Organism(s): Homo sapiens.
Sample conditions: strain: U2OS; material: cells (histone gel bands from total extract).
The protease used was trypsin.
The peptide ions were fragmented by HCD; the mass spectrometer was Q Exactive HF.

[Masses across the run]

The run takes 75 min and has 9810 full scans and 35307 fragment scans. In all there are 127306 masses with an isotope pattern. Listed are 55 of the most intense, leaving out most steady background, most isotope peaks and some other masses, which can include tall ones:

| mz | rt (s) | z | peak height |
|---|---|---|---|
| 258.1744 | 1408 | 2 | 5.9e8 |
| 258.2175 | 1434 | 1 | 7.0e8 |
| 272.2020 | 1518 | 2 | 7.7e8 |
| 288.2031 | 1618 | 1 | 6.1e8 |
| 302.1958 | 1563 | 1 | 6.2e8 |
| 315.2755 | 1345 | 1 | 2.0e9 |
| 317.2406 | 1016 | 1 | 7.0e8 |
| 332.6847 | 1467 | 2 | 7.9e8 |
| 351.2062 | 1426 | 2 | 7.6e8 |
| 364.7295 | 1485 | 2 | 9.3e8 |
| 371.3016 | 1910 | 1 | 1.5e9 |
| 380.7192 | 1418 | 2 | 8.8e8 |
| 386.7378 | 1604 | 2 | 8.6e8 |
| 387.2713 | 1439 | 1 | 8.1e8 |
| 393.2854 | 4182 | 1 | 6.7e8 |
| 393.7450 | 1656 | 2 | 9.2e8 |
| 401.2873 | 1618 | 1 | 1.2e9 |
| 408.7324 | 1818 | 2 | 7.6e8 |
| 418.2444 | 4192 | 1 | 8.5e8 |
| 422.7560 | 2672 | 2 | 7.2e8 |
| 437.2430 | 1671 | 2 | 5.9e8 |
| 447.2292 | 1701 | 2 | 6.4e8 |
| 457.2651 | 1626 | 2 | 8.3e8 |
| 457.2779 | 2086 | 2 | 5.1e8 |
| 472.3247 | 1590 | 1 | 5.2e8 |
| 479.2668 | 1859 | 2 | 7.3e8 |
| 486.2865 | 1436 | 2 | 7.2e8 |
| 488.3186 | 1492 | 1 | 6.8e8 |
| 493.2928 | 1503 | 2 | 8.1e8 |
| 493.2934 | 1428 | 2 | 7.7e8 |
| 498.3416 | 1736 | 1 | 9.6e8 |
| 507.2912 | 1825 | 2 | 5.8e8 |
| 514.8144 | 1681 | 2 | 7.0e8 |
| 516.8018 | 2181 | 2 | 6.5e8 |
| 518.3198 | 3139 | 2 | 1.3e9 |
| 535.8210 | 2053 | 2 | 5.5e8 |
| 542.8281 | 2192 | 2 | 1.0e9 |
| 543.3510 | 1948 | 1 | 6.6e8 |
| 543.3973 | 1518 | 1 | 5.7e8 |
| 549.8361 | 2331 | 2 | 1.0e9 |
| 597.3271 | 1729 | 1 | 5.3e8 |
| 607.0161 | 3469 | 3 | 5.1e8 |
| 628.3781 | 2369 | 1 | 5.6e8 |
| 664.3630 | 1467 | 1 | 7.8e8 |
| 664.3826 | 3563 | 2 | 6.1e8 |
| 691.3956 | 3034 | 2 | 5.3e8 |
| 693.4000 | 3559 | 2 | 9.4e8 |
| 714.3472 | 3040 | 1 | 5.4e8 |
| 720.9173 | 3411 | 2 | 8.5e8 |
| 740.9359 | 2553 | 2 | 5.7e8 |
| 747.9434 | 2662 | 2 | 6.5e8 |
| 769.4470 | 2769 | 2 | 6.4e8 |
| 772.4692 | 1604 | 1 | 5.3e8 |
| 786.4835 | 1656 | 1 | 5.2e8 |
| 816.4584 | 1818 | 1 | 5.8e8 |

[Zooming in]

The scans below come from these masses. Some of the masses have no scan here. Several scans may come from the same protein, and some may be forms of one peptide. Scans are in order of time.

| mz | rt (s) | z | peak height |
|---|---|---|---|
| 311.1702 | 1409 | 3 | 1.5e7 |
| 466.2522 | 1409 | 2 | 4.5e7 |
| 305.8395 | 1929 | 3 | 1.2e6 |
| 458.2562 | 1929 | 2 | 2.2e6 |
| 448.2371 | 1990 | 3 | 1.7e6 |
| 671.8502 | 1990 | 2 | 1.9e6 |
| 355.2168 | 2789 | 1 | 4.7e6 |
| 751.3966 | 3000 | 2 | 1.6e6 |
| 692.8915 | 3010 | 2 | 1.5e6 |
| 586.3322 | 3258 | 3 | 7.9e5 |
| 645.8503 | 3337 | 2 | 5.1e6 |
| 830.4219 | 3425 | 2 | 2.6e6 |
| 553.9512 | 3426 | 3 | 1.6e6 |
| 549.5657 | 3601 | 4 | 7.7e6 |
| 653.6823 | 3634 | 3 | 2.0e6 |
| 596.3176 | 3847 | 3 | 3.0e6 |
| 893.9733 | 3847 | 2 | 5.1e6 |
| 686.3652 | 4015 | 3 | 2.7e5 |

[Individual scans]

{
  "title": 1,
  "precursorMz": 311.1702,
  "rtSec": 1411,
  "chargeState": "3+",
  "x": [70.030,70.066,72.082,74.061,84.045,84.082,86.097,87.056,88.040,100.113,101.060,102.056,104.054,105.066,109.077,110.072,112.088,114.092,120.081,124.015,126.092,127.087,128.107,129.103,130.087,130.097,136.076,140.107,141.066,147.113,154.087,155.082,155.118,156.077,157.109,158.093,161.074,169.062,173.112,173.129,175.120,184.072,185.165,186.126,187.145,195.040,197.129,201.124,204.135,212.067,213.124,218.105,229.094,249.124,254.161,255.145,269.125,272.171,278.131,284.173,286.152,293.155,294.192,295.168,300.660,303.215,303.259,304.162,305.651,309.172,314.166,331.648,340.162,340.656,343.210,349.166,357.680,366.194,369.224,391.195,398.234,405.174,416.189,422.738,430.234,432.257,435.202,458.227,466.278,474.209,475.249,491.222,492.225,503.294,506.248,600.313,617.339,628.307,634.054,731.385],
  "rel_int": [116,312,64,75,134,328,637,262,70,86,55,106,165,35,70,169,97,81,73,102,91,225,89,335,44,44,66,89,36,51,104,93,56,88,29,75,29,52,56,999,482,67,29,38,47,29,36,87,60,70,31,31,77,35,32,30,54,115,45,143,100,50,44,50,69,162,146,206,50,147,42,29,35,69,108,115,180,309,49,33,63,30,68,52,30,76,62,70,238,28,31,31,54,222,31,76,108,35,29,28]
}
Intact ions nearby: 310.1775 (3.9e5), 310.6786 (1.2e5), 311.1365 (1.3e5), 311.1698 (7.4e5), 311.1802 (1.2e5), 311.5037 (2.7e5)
Peak identities: 173.129 a(2); 86.097 Imm-L/I; 175.120 y(1); 84.082 Imm-K-NH3; 366.194 y(6) 2+; 87.056 Imm-N; 503.294 y(4); 357.680 y(6)-NH3 2+; 303.215 y(2); 309.172 y(5) 2+; 84.045 Imm-E-H2O; 617.339 y(5); 102.056 Imm-E; 112.088 Imm-R-NH3; 201.124 b(2); 432.257 y(3); 600.313 y(5)-NH3; 158.093 y(1)-NH3; 300.660 y(5)-NH3 2+; 422.738 y(7) 2+; 157.109 y(1)-H2O; 731.385 y(6)
Peptide call: SINNAEKR
ID confidence: almost certain
Source protein: Small ribosomal subunit protein uS8 (RPS15A, P62244)

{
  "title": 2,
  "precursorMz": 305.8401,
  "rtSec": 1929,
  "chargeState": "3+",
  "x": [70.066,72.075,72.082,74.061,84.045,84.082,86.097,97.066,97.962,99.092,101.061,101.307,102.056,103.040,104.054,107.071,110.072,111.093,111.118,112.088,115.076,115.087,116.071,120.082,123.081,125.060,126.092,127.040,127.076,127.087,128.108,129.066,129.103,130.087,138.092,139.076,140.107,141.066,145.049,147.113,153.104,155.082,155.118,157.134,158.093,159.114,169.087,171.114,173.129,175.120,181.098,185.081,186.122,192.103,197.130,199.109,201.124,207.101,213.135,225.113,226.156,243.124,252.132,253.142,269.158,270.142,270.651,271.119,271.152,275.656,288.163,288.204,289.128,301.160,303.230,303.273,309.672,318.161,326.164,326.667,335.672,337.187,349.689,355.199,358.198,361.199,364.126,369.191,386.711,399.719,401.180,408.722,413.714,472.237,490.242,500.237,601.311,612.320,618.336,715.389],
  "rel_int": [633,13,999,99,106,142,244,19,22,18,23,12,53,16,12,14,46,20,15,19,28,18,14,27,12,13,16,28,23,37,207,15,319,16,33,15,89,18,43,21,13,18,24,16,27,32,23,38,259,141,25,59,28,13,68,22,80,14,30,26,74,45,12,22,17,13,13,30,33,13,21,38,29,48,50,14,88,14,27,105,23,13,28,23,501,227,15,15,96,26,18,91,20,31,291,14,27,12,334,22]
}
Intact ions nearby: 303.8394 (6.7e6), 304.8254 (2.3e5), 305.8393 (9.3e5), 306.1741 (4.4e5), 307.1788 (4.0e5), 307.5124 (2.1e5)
Peak identities: 72.082 Imm-V; 70.066 Imm-P; 358.198 y(5) 2+; 618.336 y(4); 490.242 y(3); 173.129 a(2); 361.199 y(2); 84.082 Imm-K-NH3; 175.120 y(1); 84.045 Imm-E-H2O; 74.061 Imm-T; 408.722 y(6) 2+; 309.672 y(4) 2+; 201.124 b(2); 226.156 int. PK; 102.056 Imm-E; 301.160 y(4)-NH3 2+; 171.114 int. TP-CO; 349.689 y(5)-NH3 2+; 601.311 y(4)-NH3; 158.093 y(1)-NH3; 399.719 y(6)-H2O 2+; 181.098 int. TP-H2O; 355.199 int. PKE; 715.389 y(5); 199.109 int. TP; 112.088 Imm-R-NH3; 269.158 b(5)-H2O 2+; 337.187 int. PKE-H2O
Peptide call: VTPKEWR
ID confidence: almost certain
Source protein: Cytochrome c oxidase subunit 7B, mitochondrial (COX7B, P24311)

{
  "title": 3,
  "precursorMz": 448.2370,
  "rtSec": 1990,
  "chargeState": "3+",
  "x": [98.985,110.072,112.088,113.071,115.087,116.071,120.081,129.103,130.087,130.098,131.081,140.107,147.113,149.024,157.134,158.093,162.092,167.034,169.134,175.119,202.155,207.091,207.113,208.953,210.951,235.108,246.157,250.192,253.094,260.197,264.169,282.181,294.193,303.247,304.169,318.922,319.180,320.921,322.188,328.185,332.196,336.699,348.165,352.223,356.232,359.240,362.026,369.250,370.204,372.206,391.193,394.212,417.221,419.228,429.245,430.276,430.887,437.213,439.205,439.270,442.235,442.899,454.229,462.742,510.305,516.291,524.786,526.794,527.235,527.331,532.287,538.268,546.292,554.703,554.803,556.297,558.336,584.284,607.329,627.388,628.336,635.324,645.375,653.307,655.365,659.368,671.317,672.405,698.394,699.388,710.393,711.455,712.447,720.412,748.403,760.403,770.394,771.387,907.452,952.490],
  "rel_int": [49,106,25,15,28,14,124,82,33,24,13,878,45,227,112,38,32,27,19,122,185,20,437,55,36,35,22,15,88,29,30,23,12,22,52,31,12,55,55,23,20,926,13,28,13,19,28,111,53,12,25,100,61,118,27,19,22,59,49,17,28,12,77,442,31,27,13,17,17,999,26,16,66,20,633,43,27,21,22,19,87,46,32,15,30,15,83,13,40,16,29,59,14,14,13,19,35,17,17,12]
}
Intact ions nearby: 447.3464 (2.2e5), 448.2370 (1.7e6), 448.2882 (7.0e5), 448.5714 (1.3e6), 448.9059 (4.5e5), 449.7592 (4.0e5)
Peak identities: 336.699 y(6) 2+; 554.803 y(9) 2+; 462.742 y(8) 2+; 207.113 a(2); 120.081 Imm-F; 175.119 y(1); 419.228 b(3); 110.072 Imm-H; 394.212 y(7) 2+; 253.094 int. HD; 628.336 y(10) 2+; 671.317 b(5); 454.229 y(8)-NH3 2+; 546.292 y(9)-NH3 2+; 417.221 y(4); 437.213 int. K[Propionyl]HD; 322.188 int. K[Propionyl]H; 370.204 y(9) 3+; 158.093 y(1)-NH3; 235.108 b(2); 655.365 y(6)-NH3; 442.235 prec-H2O 3+; 112.088 Imm-R-NH3; 328.185 y(6)-NH3 2+; 246.157 y(2); 584.284 int. FK[Propionyl]HD; 332.196 int. FK[Propionyl]; 907.452 y(8)-NH3; 653.307 b(5)-H2O; 294.193 int. K[Propionyl]H-CO
Peptide call: SFK[Propionyl]HDVRGNAR
ID confidence: highly likely
Source protein: Heat shock 70 kDa protein 14 (HSPA14, Q0VDF9)

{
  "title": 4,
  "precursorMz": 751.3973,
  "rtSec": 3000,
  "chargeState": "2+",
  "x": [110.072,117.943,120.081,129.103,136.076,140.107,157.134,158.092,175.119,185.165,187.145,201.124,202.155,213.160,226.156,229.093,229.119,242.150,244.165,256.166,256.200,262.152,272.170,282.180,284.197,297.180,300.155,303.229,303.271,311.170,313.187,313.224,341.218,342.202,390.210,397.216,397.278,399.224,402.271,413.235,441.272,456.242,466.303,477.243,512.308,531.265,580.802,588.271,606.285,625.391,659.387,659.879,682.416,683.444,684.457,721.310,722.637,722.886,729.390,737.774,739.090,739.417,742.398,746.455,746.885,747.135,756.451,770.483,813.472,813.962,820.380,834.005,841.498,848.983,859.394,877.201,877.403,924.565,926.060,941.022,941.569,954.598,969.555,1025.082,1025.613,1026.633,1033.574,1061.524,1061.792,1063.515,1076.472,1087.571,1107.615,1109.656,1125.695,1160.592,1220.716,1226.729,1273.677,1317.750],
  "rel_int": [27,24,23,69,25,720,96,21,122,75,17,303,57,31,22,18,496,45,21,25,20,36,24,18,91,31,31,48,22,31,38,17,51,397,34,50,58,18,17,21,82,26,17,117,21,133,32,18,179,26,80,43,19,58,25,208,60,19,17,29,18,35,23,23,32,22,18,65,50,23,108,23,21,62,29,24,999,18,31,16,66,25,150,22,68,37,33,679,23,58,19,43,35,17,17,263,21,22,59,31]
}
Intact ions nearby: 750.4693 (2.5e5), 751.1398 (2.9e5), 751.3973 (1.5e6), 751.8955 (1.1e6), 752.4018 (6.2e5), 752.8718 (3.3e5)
Peak identities: 877.403 y(9); 1061.524 y(10); 229.119 b(2); 342.202 b(3); 201.124 a(2); 1160.592 y(11); 721.310 y(7); 606.285 y(6); 531.265 y(10) 2+; 175.119 y(1); 477.243 y(5); 820.380 y(8); 284.197 int. VK[Propionyl]; 441.272 b(4); 185.165 int. LV-CO; 1273.677 y(12); 341.218 int. VK[Propionyl]G; 242.150 int. K[Propionyl]G; 262.152 y(2); 390.210 y(4); 580.802 y(11) 2+; 213.160 int. LV; 859.394 y(9)-H2O; 625.391 b(5); 742.398 prec-H2O 2+; 158.092 y(1)-NH3; 256.200 int. VK[Propionyl]-CO; 682.416 b(6); 588.271 y(6)-H2O
Peptide call: DILVK[Propionyl]GVDESGASR
ID confidence: highly likely
Source protein: Heat shock 70 kDa protein 14 (HSPA14, Q0VDF9)

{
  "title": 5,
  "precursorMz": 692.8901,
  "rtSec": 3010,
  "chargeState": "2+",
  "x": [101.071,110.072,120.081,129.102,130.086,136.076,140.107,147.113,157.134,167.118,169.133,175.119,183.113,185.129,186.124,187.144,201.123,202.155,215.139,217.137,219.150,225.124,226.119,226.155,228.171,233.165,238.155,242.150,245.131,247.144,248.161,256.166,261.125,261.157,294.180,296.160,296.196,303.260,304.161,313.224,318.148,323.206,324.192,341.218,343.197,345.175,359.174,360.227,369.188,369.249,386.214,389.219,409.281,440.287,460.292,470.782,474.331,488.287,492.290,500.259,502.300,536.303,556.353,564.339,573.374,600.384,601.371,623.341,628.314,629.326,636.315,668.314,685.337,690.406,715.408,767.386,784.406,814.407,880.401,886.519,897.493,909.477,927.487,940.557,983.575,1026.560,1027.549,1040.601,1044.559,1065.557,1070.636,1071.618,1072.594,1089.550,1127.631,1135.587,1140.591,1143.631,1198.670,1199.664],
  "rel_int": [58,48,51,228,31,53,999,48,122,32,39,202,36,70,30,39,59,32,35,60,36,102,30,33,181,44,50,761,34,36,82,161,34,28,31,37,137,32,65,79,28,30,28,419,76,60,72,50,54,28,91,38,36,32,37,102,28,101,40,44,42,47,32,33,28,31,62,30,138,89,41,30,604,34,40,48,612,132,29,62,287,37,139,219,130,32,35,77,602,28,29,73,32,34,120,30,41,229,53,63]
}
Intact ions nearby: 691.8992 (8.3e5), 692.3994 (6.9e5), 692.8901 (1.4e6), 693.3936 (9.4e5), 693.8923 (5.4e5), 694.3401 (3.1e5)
Peak identities: 242.150 b(2); 784.406 y(8); 685.337 y(7); 1044.559 y(10); 341.218 b(3); 897.493 y(9); 1143.631 y(11); 175.119 y(1); 628.314 y(6); 225.124 b(2)-NH3; 488.287 b(4); 386.214 y(3); 313.224 a(3); 601.371 b(5); 369.188 y(3)-NH3; 120.081 Imm-F; 360.227 int. VFI; 767.386 y(8)-NH3; 500.259 y(4); 460.292 a(4); 219.150 int. VF-CO; 247.144 int. VF; 668.314 y(7)-NH3; 323.206 b(3)-H2O; 573.374 a(5); 324.192 b(3)-NH3
Peptide call: GK[Propionyl]VFIVGGANPNR
ID confidence: highly likely
Source protein: Rab9 effector protein with kelch motifs (RABEPK, Q7Z6M1)

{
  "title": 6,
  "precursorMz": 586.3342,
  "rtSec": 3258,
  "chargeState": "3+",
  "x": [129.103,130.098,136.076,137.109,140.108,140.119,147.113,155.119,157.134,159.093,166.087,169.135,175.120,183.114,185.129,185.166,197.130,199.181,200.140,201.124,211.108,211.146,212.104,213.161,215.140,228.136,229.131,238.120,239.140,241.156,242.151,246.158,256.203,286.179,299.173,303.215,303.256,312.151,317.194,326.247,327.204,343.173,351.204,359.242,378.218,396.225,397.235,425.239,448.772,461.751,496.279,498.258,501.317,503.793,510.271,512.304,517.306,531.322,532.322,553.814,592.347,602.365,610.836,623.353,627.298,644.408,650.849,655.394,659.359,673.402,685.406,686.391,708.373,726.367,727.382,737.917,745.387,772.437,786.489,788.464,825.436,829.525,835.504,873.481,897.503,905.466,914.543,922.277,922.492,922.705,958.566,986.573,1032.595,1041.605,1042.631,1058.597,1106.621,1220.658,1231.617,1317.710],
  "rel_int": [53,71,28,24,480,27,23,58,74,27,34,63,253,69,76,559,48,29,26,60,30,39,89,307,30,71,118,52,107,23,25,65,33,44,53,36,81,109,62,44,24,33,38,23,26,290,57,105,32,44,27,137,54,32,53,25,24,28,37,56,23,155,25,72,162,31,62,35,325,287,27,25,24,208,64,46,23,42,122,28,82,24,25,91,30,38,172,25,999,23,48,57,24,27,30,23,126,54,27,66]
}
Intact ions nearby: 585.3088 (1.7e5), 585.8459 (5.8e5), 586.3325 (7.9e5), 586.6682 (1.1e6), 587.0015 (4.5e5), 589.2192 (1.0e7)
Peak identities: 922.492 y(7); 185.166 a(2); 659.359 y(10) 2+; 213.161 b(2); 396.225 int. PNK[Propionyl]; 175.120 y(1); 726.367 y(5); 914.543 b(8)-H2O; 627.298 y(4); 498.258 y(3); 1106.621 y(8); 425.239 int. PVVE; 212.104 int. NP; 825.436 y(6); 228.136 int. LN; 1317.710 y(10); 169.135 int. PV-CO; 650.849 y(10)-NH3 2+; 553.814 y(8) 2+; 1220.658 y(9); 299.173 int. NK[Propionyl]; 510.271 int. NPNK[Propionyl]; 197.130 int. PV; 461.751 y(7) 2+; 326.247 b(3); 905.466 y(7)-NH3; 159.093 Imm-W; 200.140 int. LN-CO; 835.504 b(7); 610.836 y(9) 2+; 327.204 int. VLN; 592.347 int. PNK[Propionyl]PV
Peptide call: IVLNPNK[Propionyl]PVVEWHR
ID confidence: highly likely
Source protein: ADP-dependent glucokinase (ADPGK, Q9BRR6)

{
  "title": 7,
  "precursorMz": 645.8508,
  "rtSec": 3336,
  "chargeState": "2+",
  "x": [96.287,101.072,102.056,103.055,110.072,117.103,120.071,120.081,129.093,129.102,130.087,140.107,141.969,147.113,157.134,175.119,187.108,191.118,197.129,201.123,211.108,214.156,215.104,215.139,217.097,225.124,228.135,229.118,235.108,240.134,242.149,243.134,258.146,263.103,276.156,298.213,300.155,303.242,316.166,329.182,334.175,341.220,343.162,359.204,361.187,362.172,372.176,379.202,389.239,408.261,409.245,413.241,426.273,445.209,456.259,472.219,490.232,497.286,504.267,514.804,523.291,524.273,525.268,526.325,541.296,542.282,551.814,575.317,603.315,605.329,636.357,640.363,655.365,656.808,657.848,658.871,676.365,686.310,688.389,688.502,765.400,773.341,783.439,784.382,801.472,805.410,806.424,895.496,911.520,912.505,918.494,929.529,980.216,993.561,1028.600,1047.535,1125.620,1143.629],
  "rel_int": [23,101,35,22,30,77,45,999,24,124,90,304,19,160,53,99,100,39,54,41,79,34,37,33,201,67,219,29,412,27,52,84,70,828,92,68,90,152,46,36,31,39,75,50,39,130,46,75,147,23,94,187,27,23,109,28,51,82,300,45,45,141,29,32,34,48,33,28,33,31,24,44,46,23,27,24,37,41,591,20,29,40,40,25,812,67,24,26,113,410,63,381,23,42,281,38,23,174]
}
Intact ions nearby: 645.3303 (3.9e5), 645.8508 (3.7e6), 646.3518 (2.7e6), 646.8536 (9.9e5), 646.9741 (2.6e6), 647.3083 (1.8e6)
Peak identities: 120.081 Imm-F; 263.103 b(2); 801.472 y(6); 688.389 y(5); 235.108 a(2); 912.505 y(7)-NH3; 929.529 y(7); 504.267 y(4); 1028.600 y(8); 228.135 int. VQ; 413.241 int. LK[Propionyl]D; 1143.629 y(9); 147.113 y(1); 389.239 y(3); 362.172 b(3); 129.102 y(1)-H2O; 911.520 y(7)-H2O; 456.259 y(7)-H2O 2+; 101.072 Imm-Q; 187.108 int. DV-CO; 276.156 y(2); 300.155 int. K[Propionyl]D; 130.087 y(1)-NH3; 243.134 int. LE; 343.162 int. DVQ; 258.146 y(2)-H2O; 298.213 int. LK[Propionyl]; 225.124 int. LE-H2O; 242.149 int. QL; 490.232 b(4); 542.282 int. K[Propionyl]DLE; 514.804 y(8) 2+; 201.123 int. DL-CO; 341.220 int. VQL; 215.104 int. DV; 102.056 Imm-E; 214.156 int. QL-CO; 541.296 int. QLK[Propionyl]D; 215.139 int. LE-CO; 603.315 b(5); 526.325 int. LK[Propionyl]DL; 334.175 a(3); 229.118 int. DL; 575.317 a(5); 472.219 b(4)-H2O; 426.273 int. QLK[Propionyl]; 1125.620 y(9)-H2O
Peptide call: FDVQLK[Propionyl]DLEK
ID confidence: highly likely
Source protein: Small ribosomal subunit protein uS8 (RPS15A, P62244)

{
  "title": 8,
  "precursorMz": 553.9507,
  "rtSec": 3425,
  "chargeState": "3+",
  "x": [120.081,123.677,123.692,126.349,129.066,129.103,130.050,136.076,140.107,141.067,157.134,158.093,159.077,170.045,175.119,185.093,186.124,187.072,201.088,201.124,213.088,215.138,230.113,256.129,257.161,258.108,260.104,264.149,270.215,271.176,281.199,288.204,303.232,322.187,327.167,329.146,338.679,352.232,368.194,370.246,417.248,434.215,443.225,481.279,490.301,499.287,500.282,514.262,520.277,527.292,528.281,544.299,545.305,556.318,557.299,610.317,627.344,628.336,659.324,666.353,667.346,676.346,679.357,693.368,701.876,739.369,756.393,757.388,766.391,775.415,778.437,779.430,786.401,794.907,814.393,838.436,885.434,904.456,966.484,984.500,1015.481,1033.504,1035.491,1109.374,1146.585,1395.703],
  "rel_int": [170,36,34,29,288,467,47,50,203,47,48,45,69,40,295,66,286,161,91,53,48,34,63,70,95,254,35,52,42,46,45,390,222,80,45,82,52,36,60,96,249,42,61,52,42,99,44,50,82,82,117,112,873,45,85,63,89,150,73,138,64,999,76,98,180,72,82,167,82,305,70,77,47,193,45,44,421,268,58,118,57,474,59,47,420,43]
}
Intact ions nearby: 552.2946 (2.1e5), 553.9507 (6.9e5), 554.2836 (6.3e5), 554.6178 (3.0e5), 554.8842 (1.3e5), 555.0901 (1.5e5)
Peak identities: 676.346 y(5); 545.305 y(4); 1033.504 y(8); 885.434 b(9); 1146.585 y(9); 288.204 y(2); 775.415 y(6); 175.119 y(1); 129.066 b(2); 186.124 int. GK; 904.456 y(7); 258.108 b(3); 417.248 y(3); 794.907 y(14) 2+; 701.876 y(12) 2+; 187.072 int. GE; 666.353 y(11) 2+; 984.500 b(10); 528.281 y(4)-NH3; 693.368 y(12)-NH3 2+; 370.246 int. AGKL; 257.161 int. AGK; 201.088 int. EA; 627.344 b(7); 527.292 y(4)-H2O; 756.393 b(8); 329.146 b(4); 766.391 y(13) 2+; 659.324 y(5)-NH3; 739.369 b(8)-NH3; 159.077 int. GE-CO; 230.113 a(3); 610.317 b(7)-NH3; 443.225 b(9) 2+; 966.484 b(10)-H2O; 1015.481 y(8)-H2O; 264.149 y(4)-H2O 2+; 338.679 y(5) 2+; 514.262 b(6); 786.401 y(14)-NH3 2+; 271.176 y(2)-NH3; 158.093 y(1)-NH3; 434.215 b(9)-H2O 2+; 260.104 int. MQ
Peptide call: AGEAGKLEEVMQELR
ID confidence: almost certain
Source protein: Coronin-1B (CORO1B, Q9BR76)

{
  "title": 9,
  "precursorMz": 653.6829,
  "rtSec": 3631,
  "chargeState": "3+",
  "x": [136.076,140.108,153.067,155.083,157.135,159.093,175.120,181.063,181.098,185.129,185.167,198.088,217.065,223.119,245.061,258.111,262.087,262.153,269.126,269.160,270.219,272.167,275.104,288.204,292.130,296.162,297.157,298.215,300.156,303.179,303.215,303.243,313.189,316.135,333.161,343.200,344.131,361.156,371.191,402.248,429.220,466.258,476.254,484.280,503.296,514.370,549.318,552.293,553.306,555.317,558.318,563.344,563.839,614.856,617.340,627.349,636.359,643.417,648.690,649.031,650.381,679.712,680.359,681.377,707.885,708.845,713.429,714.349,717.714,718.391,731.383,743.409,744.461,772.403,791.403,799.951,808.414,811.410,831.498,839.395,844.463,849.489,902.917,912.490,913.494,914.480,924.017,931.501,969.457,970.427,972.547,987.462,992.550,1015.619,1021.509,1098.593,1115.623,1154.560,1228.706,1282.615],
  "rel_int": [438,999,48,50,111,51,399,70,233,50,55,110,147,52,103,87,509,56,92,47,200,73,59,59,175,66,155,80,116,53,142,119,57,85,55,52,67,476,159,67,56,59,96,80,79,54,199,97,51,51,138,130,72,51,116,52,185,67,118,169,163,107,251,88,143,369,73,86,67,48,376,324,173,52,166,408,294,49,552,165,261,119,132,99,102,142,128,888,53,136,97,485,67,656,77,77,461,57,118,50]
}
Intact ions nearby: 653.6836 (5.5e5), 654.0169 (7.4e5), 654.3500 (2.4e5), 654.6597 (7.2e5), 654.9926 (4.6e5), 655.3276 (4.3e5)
Against scan 1, the neutral mass is about 1027.54 Da heavier. Shared peaks include scan 1's y(1), y(2), y(4), y(5) and y(6).
Peak identities: 931.501 y(8); 262.087 b(2); 361.156 b(3); 1115.623 y(9); 799.951 y(14) 2+; 175.120 y(1); 731.383 y(6); 743.409 y(13) 2+; 844.463 y(7); 650.381 y(11) 2+; 371.191 int. LADA; 297.157 b(3)-CH4SO; 707.885 y(12) 2+; 914.480 y(8)-NH3; 303.215 y(2); 558.318 y(9) 2+; 849.489 y(15) 2+; 1228.706 y(10); 617.340 y(5); 300.156 int. LAD; 198.088 b(2)-CH4SO; 245.061 b(2)-NH3; 913.494 y(8)-H2O; 258.111 int. ADA; 484.280 int. DALK[Propionyl]; 503.296 y(4); 1098.593 y(9)-NH3; 344.131 b(3)-NH3; 466.258 y(8) 2+; 333.161 a(3); 614.856 y(10) 2+
Peptide call: M[Oxidation]NVLADALK[Propionyl]SINNAEKR
ID confidence: highly likely
Source protein: Small ribosomal subunit protein uS8 (RPS15A, P62244)

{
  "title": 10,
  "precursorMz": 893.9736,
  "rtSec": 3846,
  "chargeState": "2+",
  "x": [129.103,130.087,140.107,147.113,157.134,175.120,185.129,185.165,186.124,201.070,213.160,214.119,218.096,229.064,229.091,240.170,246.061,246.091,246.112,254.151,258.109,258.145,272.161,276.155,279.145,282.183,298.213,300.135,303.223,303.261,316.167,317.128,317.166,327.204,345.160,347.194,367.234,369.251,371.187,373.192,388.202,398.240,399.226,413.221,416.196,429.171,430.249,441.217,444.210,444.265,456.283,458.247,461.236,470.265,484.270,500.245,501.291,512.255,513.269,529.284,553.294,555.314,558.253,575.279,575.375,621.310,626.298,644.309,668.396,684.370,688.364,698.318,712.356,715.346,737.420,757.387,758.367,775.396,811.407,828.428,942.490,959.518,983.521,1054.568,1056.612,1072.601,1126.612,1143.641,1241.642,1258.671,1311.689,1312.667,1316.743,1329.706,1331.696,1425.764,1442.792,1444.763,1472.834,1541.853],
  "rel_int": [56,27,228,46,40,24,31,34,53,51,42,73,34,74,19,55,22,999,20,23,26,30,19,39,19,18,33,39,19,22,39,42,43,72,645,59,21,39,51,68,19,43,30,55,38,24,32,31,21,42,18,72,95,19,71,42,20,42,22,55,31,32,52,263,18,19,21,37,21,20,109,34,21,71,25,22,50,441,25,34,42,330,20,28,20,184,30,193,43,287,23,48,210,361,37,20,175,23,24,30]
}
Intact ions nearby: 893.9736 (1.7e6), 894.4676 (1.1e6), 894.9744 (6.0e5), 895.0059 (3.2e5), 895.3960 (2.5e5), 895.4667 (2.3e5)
Peak identities: 246.091 b(2); 345.160 b(3); 775.396 y(7); 1329.706 y(12); 959.518 y(8); 1258.671 y(11); 575.279 y(5); 1143.641 y(10); 1072.601 y(9); 1442.792 y(13); 688.364 y(6); 461.236 y(4); 229.064 b(2)-NH3; 214.119 int. NV; 327.204 int. NVL; 458.247 b(4); 715.346 b(7); 347.194 y(3); 129.103 y(1)-H2O; 529.284 b(5); 186.124 int. NV-CO; 558.253 y(5)-NH3; 758.367 y(7)-NH3; 1312.667 y(12)-NH3; 147.113 y(1); 1241.642 y(11)-NH3; 398.240 int. NVLA; 317.166 a(3); 213.160 int. VL; 942.490 y(8)-NH3; 512.255 b(5)-NH3; 157.134 int. LA-CO; 369.251 int. ALK[Propionyl]; 276.155 y(2); 644.309 b(6); 828.428 b(8); 218.096 a(2); 698.318 b(7)-NH3; 185.165 int. VL-CO; 298.213 int. LK[Propionyl]; 430.249 a(4); 441.217 b(4)-NH3; 185.129 int. LA; 1126.612 y(10)-NH3; 258.145 y(2)-H2O; 1541.853 y(14); 399.226 int. VLAD; 130.087 y(1)-NH3; 258.109 int. ADA; 811.407 b(8)-NH3; 429.171 int. NNAE; 1311.689 y(12)-H2O; 254.151 int. K[Propionyl]S-H2O; 757.387 y(7)-H2O; 626.298 b(6)-H2O; 444.210 y(4)-NH3; 1425.764 y(13)-NH3; 229.091 int. NN; 272.161 int. K[Propionyl]S; 456.283 int. ALK[Propionyl]S
Peptide call: MNVLADALK[Propionyl]SINNAEK
ID confidence: highly likely
Source protein: Small ribosomal subunit protein uS8 (RPS15A, P62244)

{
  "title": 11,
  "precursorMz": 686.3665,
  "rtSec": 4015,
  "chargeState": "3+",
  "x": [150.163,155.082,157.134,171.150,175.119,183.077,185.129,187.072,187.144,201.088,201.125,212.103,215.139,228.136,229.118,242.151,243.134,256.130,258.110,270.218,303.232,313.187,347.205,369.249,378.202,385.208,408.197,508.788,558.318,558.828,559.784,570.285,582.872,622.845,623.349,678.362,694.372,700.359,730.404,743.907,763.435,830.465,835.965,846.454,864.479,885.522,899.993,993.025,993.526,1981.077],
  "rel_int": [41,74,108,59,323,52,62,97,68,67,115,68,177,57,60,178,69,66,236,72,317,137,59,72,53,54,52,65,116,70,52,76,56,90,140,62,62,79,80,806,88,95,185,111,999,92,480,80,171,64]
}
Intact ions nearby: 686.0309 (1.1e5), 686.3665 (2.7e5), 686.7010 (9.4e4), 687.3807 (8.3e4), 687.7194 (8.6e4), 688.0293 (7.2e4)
Peak identities: 864.479 y(14) 2+; 743.907 y(12) 2+; 899.993 y(15) 2+; 175.119 y(1); 258.110 b(3); 835.965 y(13) 2+; 242.151 int. GK[Propionyl]; 215.139 int. LE-CO; 993.526 y(17) 2+ M+1; 623.349 y(10) 2+ M+1; 313.187 int. AGK[Propionyl]; 558.318 y(9) 2+; 201.125 int. EV-CO; 157.134 int. AL-CO; 187.072 int. GE; 885.522 y(7); 622.845 y(10) 2+; 993.025 y(17) 2+; 570.285 b(6); 243.134 int. LE; 201.088 int. EA; 508.788 y(8) 2+; 185.129 int. AL; 678.362 y(11)-H2O 2+; 229.118 int. EV; 183.077 int. EA-H2O
Peptide call: AGEAGK[Propionyl]LEEVMQELRALR selected as M+1
ID confidence: highly likely
Source protein: Coronin-1B (CORO1B, Q9BR76)

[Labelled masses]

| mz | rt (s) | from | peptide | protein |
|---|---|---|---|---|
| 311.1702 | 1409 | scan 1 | SINNAEKR | RPS15A |
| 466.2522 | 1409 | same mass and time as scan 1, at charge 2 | SINNAEKR | RPS15A |
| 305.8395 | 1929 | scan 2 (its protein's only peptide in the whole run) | VTPKEWR | COX7B (rests on one peptide) |
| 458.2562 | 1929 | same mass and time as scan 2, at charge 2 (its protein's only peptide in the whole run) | VTPKEWR | COX7B (rests on one peptide) |
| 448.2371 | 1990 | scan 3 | SFK[Propionyl]HDVRGNAR | HSPA14 |
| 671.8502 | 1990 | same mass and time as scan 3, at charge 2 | SFK[Propionyl]HDVRGNAR | HSPA14 |
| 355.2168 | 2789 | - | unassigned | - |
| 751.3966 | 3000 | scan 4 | DILVK[Propionyl]GVDESGASR | HSPA14 |
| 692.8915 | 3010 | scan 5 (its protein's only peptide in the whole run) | GK[Propionyl]VFIVGGANPNR | RABEPK (rests on one peptide) |
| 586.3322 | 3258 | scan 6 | IVLNPNK[Propionyl]PVVEWHR | ADPGK |
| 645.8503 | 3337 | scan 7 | FDVQLK[Propionyl]DLEK | RPS15A |
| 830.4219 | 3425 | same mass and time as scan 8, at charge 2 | AGEAGKLEEVMQELR | CORO1B |
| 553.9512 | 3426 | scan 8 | AGEAGKLEEVMQELR | CORO1B |
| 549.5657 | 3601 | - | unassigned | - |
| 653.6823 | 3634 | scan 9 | M[Oxidation]NVLADALK[Propionyl]SINNAEKR | RPS15A |
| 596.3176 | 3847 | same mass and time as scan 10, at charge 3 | MNVLADALK[Propionyl]SINNAEK | RPS15A |
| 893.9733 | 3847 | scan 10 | MNVLADALK[Propionyl]SINNAEK | RPS15A |
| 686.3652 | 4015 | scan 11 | AGEAGK[Propionyl]LEEVMQELRALR selected as M+1 | CORO1B |

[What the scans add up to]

- Scans 1, 7, 9 and 10: 4 peptides of Small ribosomal subunit protein uS8 (RPS15A, P62244). These scans cover residues 4-20 and 79-88 of its 130 residues.
- Scans 3 and 4: 2 peptides of Heat shock 70 kDa protein 14 (HSPA14, Q0VDF9). These scans cover residues 246-256 and 398-411 of its 509 residues.
- Scans 8 and 11: 2 peptides of Coronin-1B (CORO1B, Q9BR76). These scans cover residues 447-464 of its 489 residues.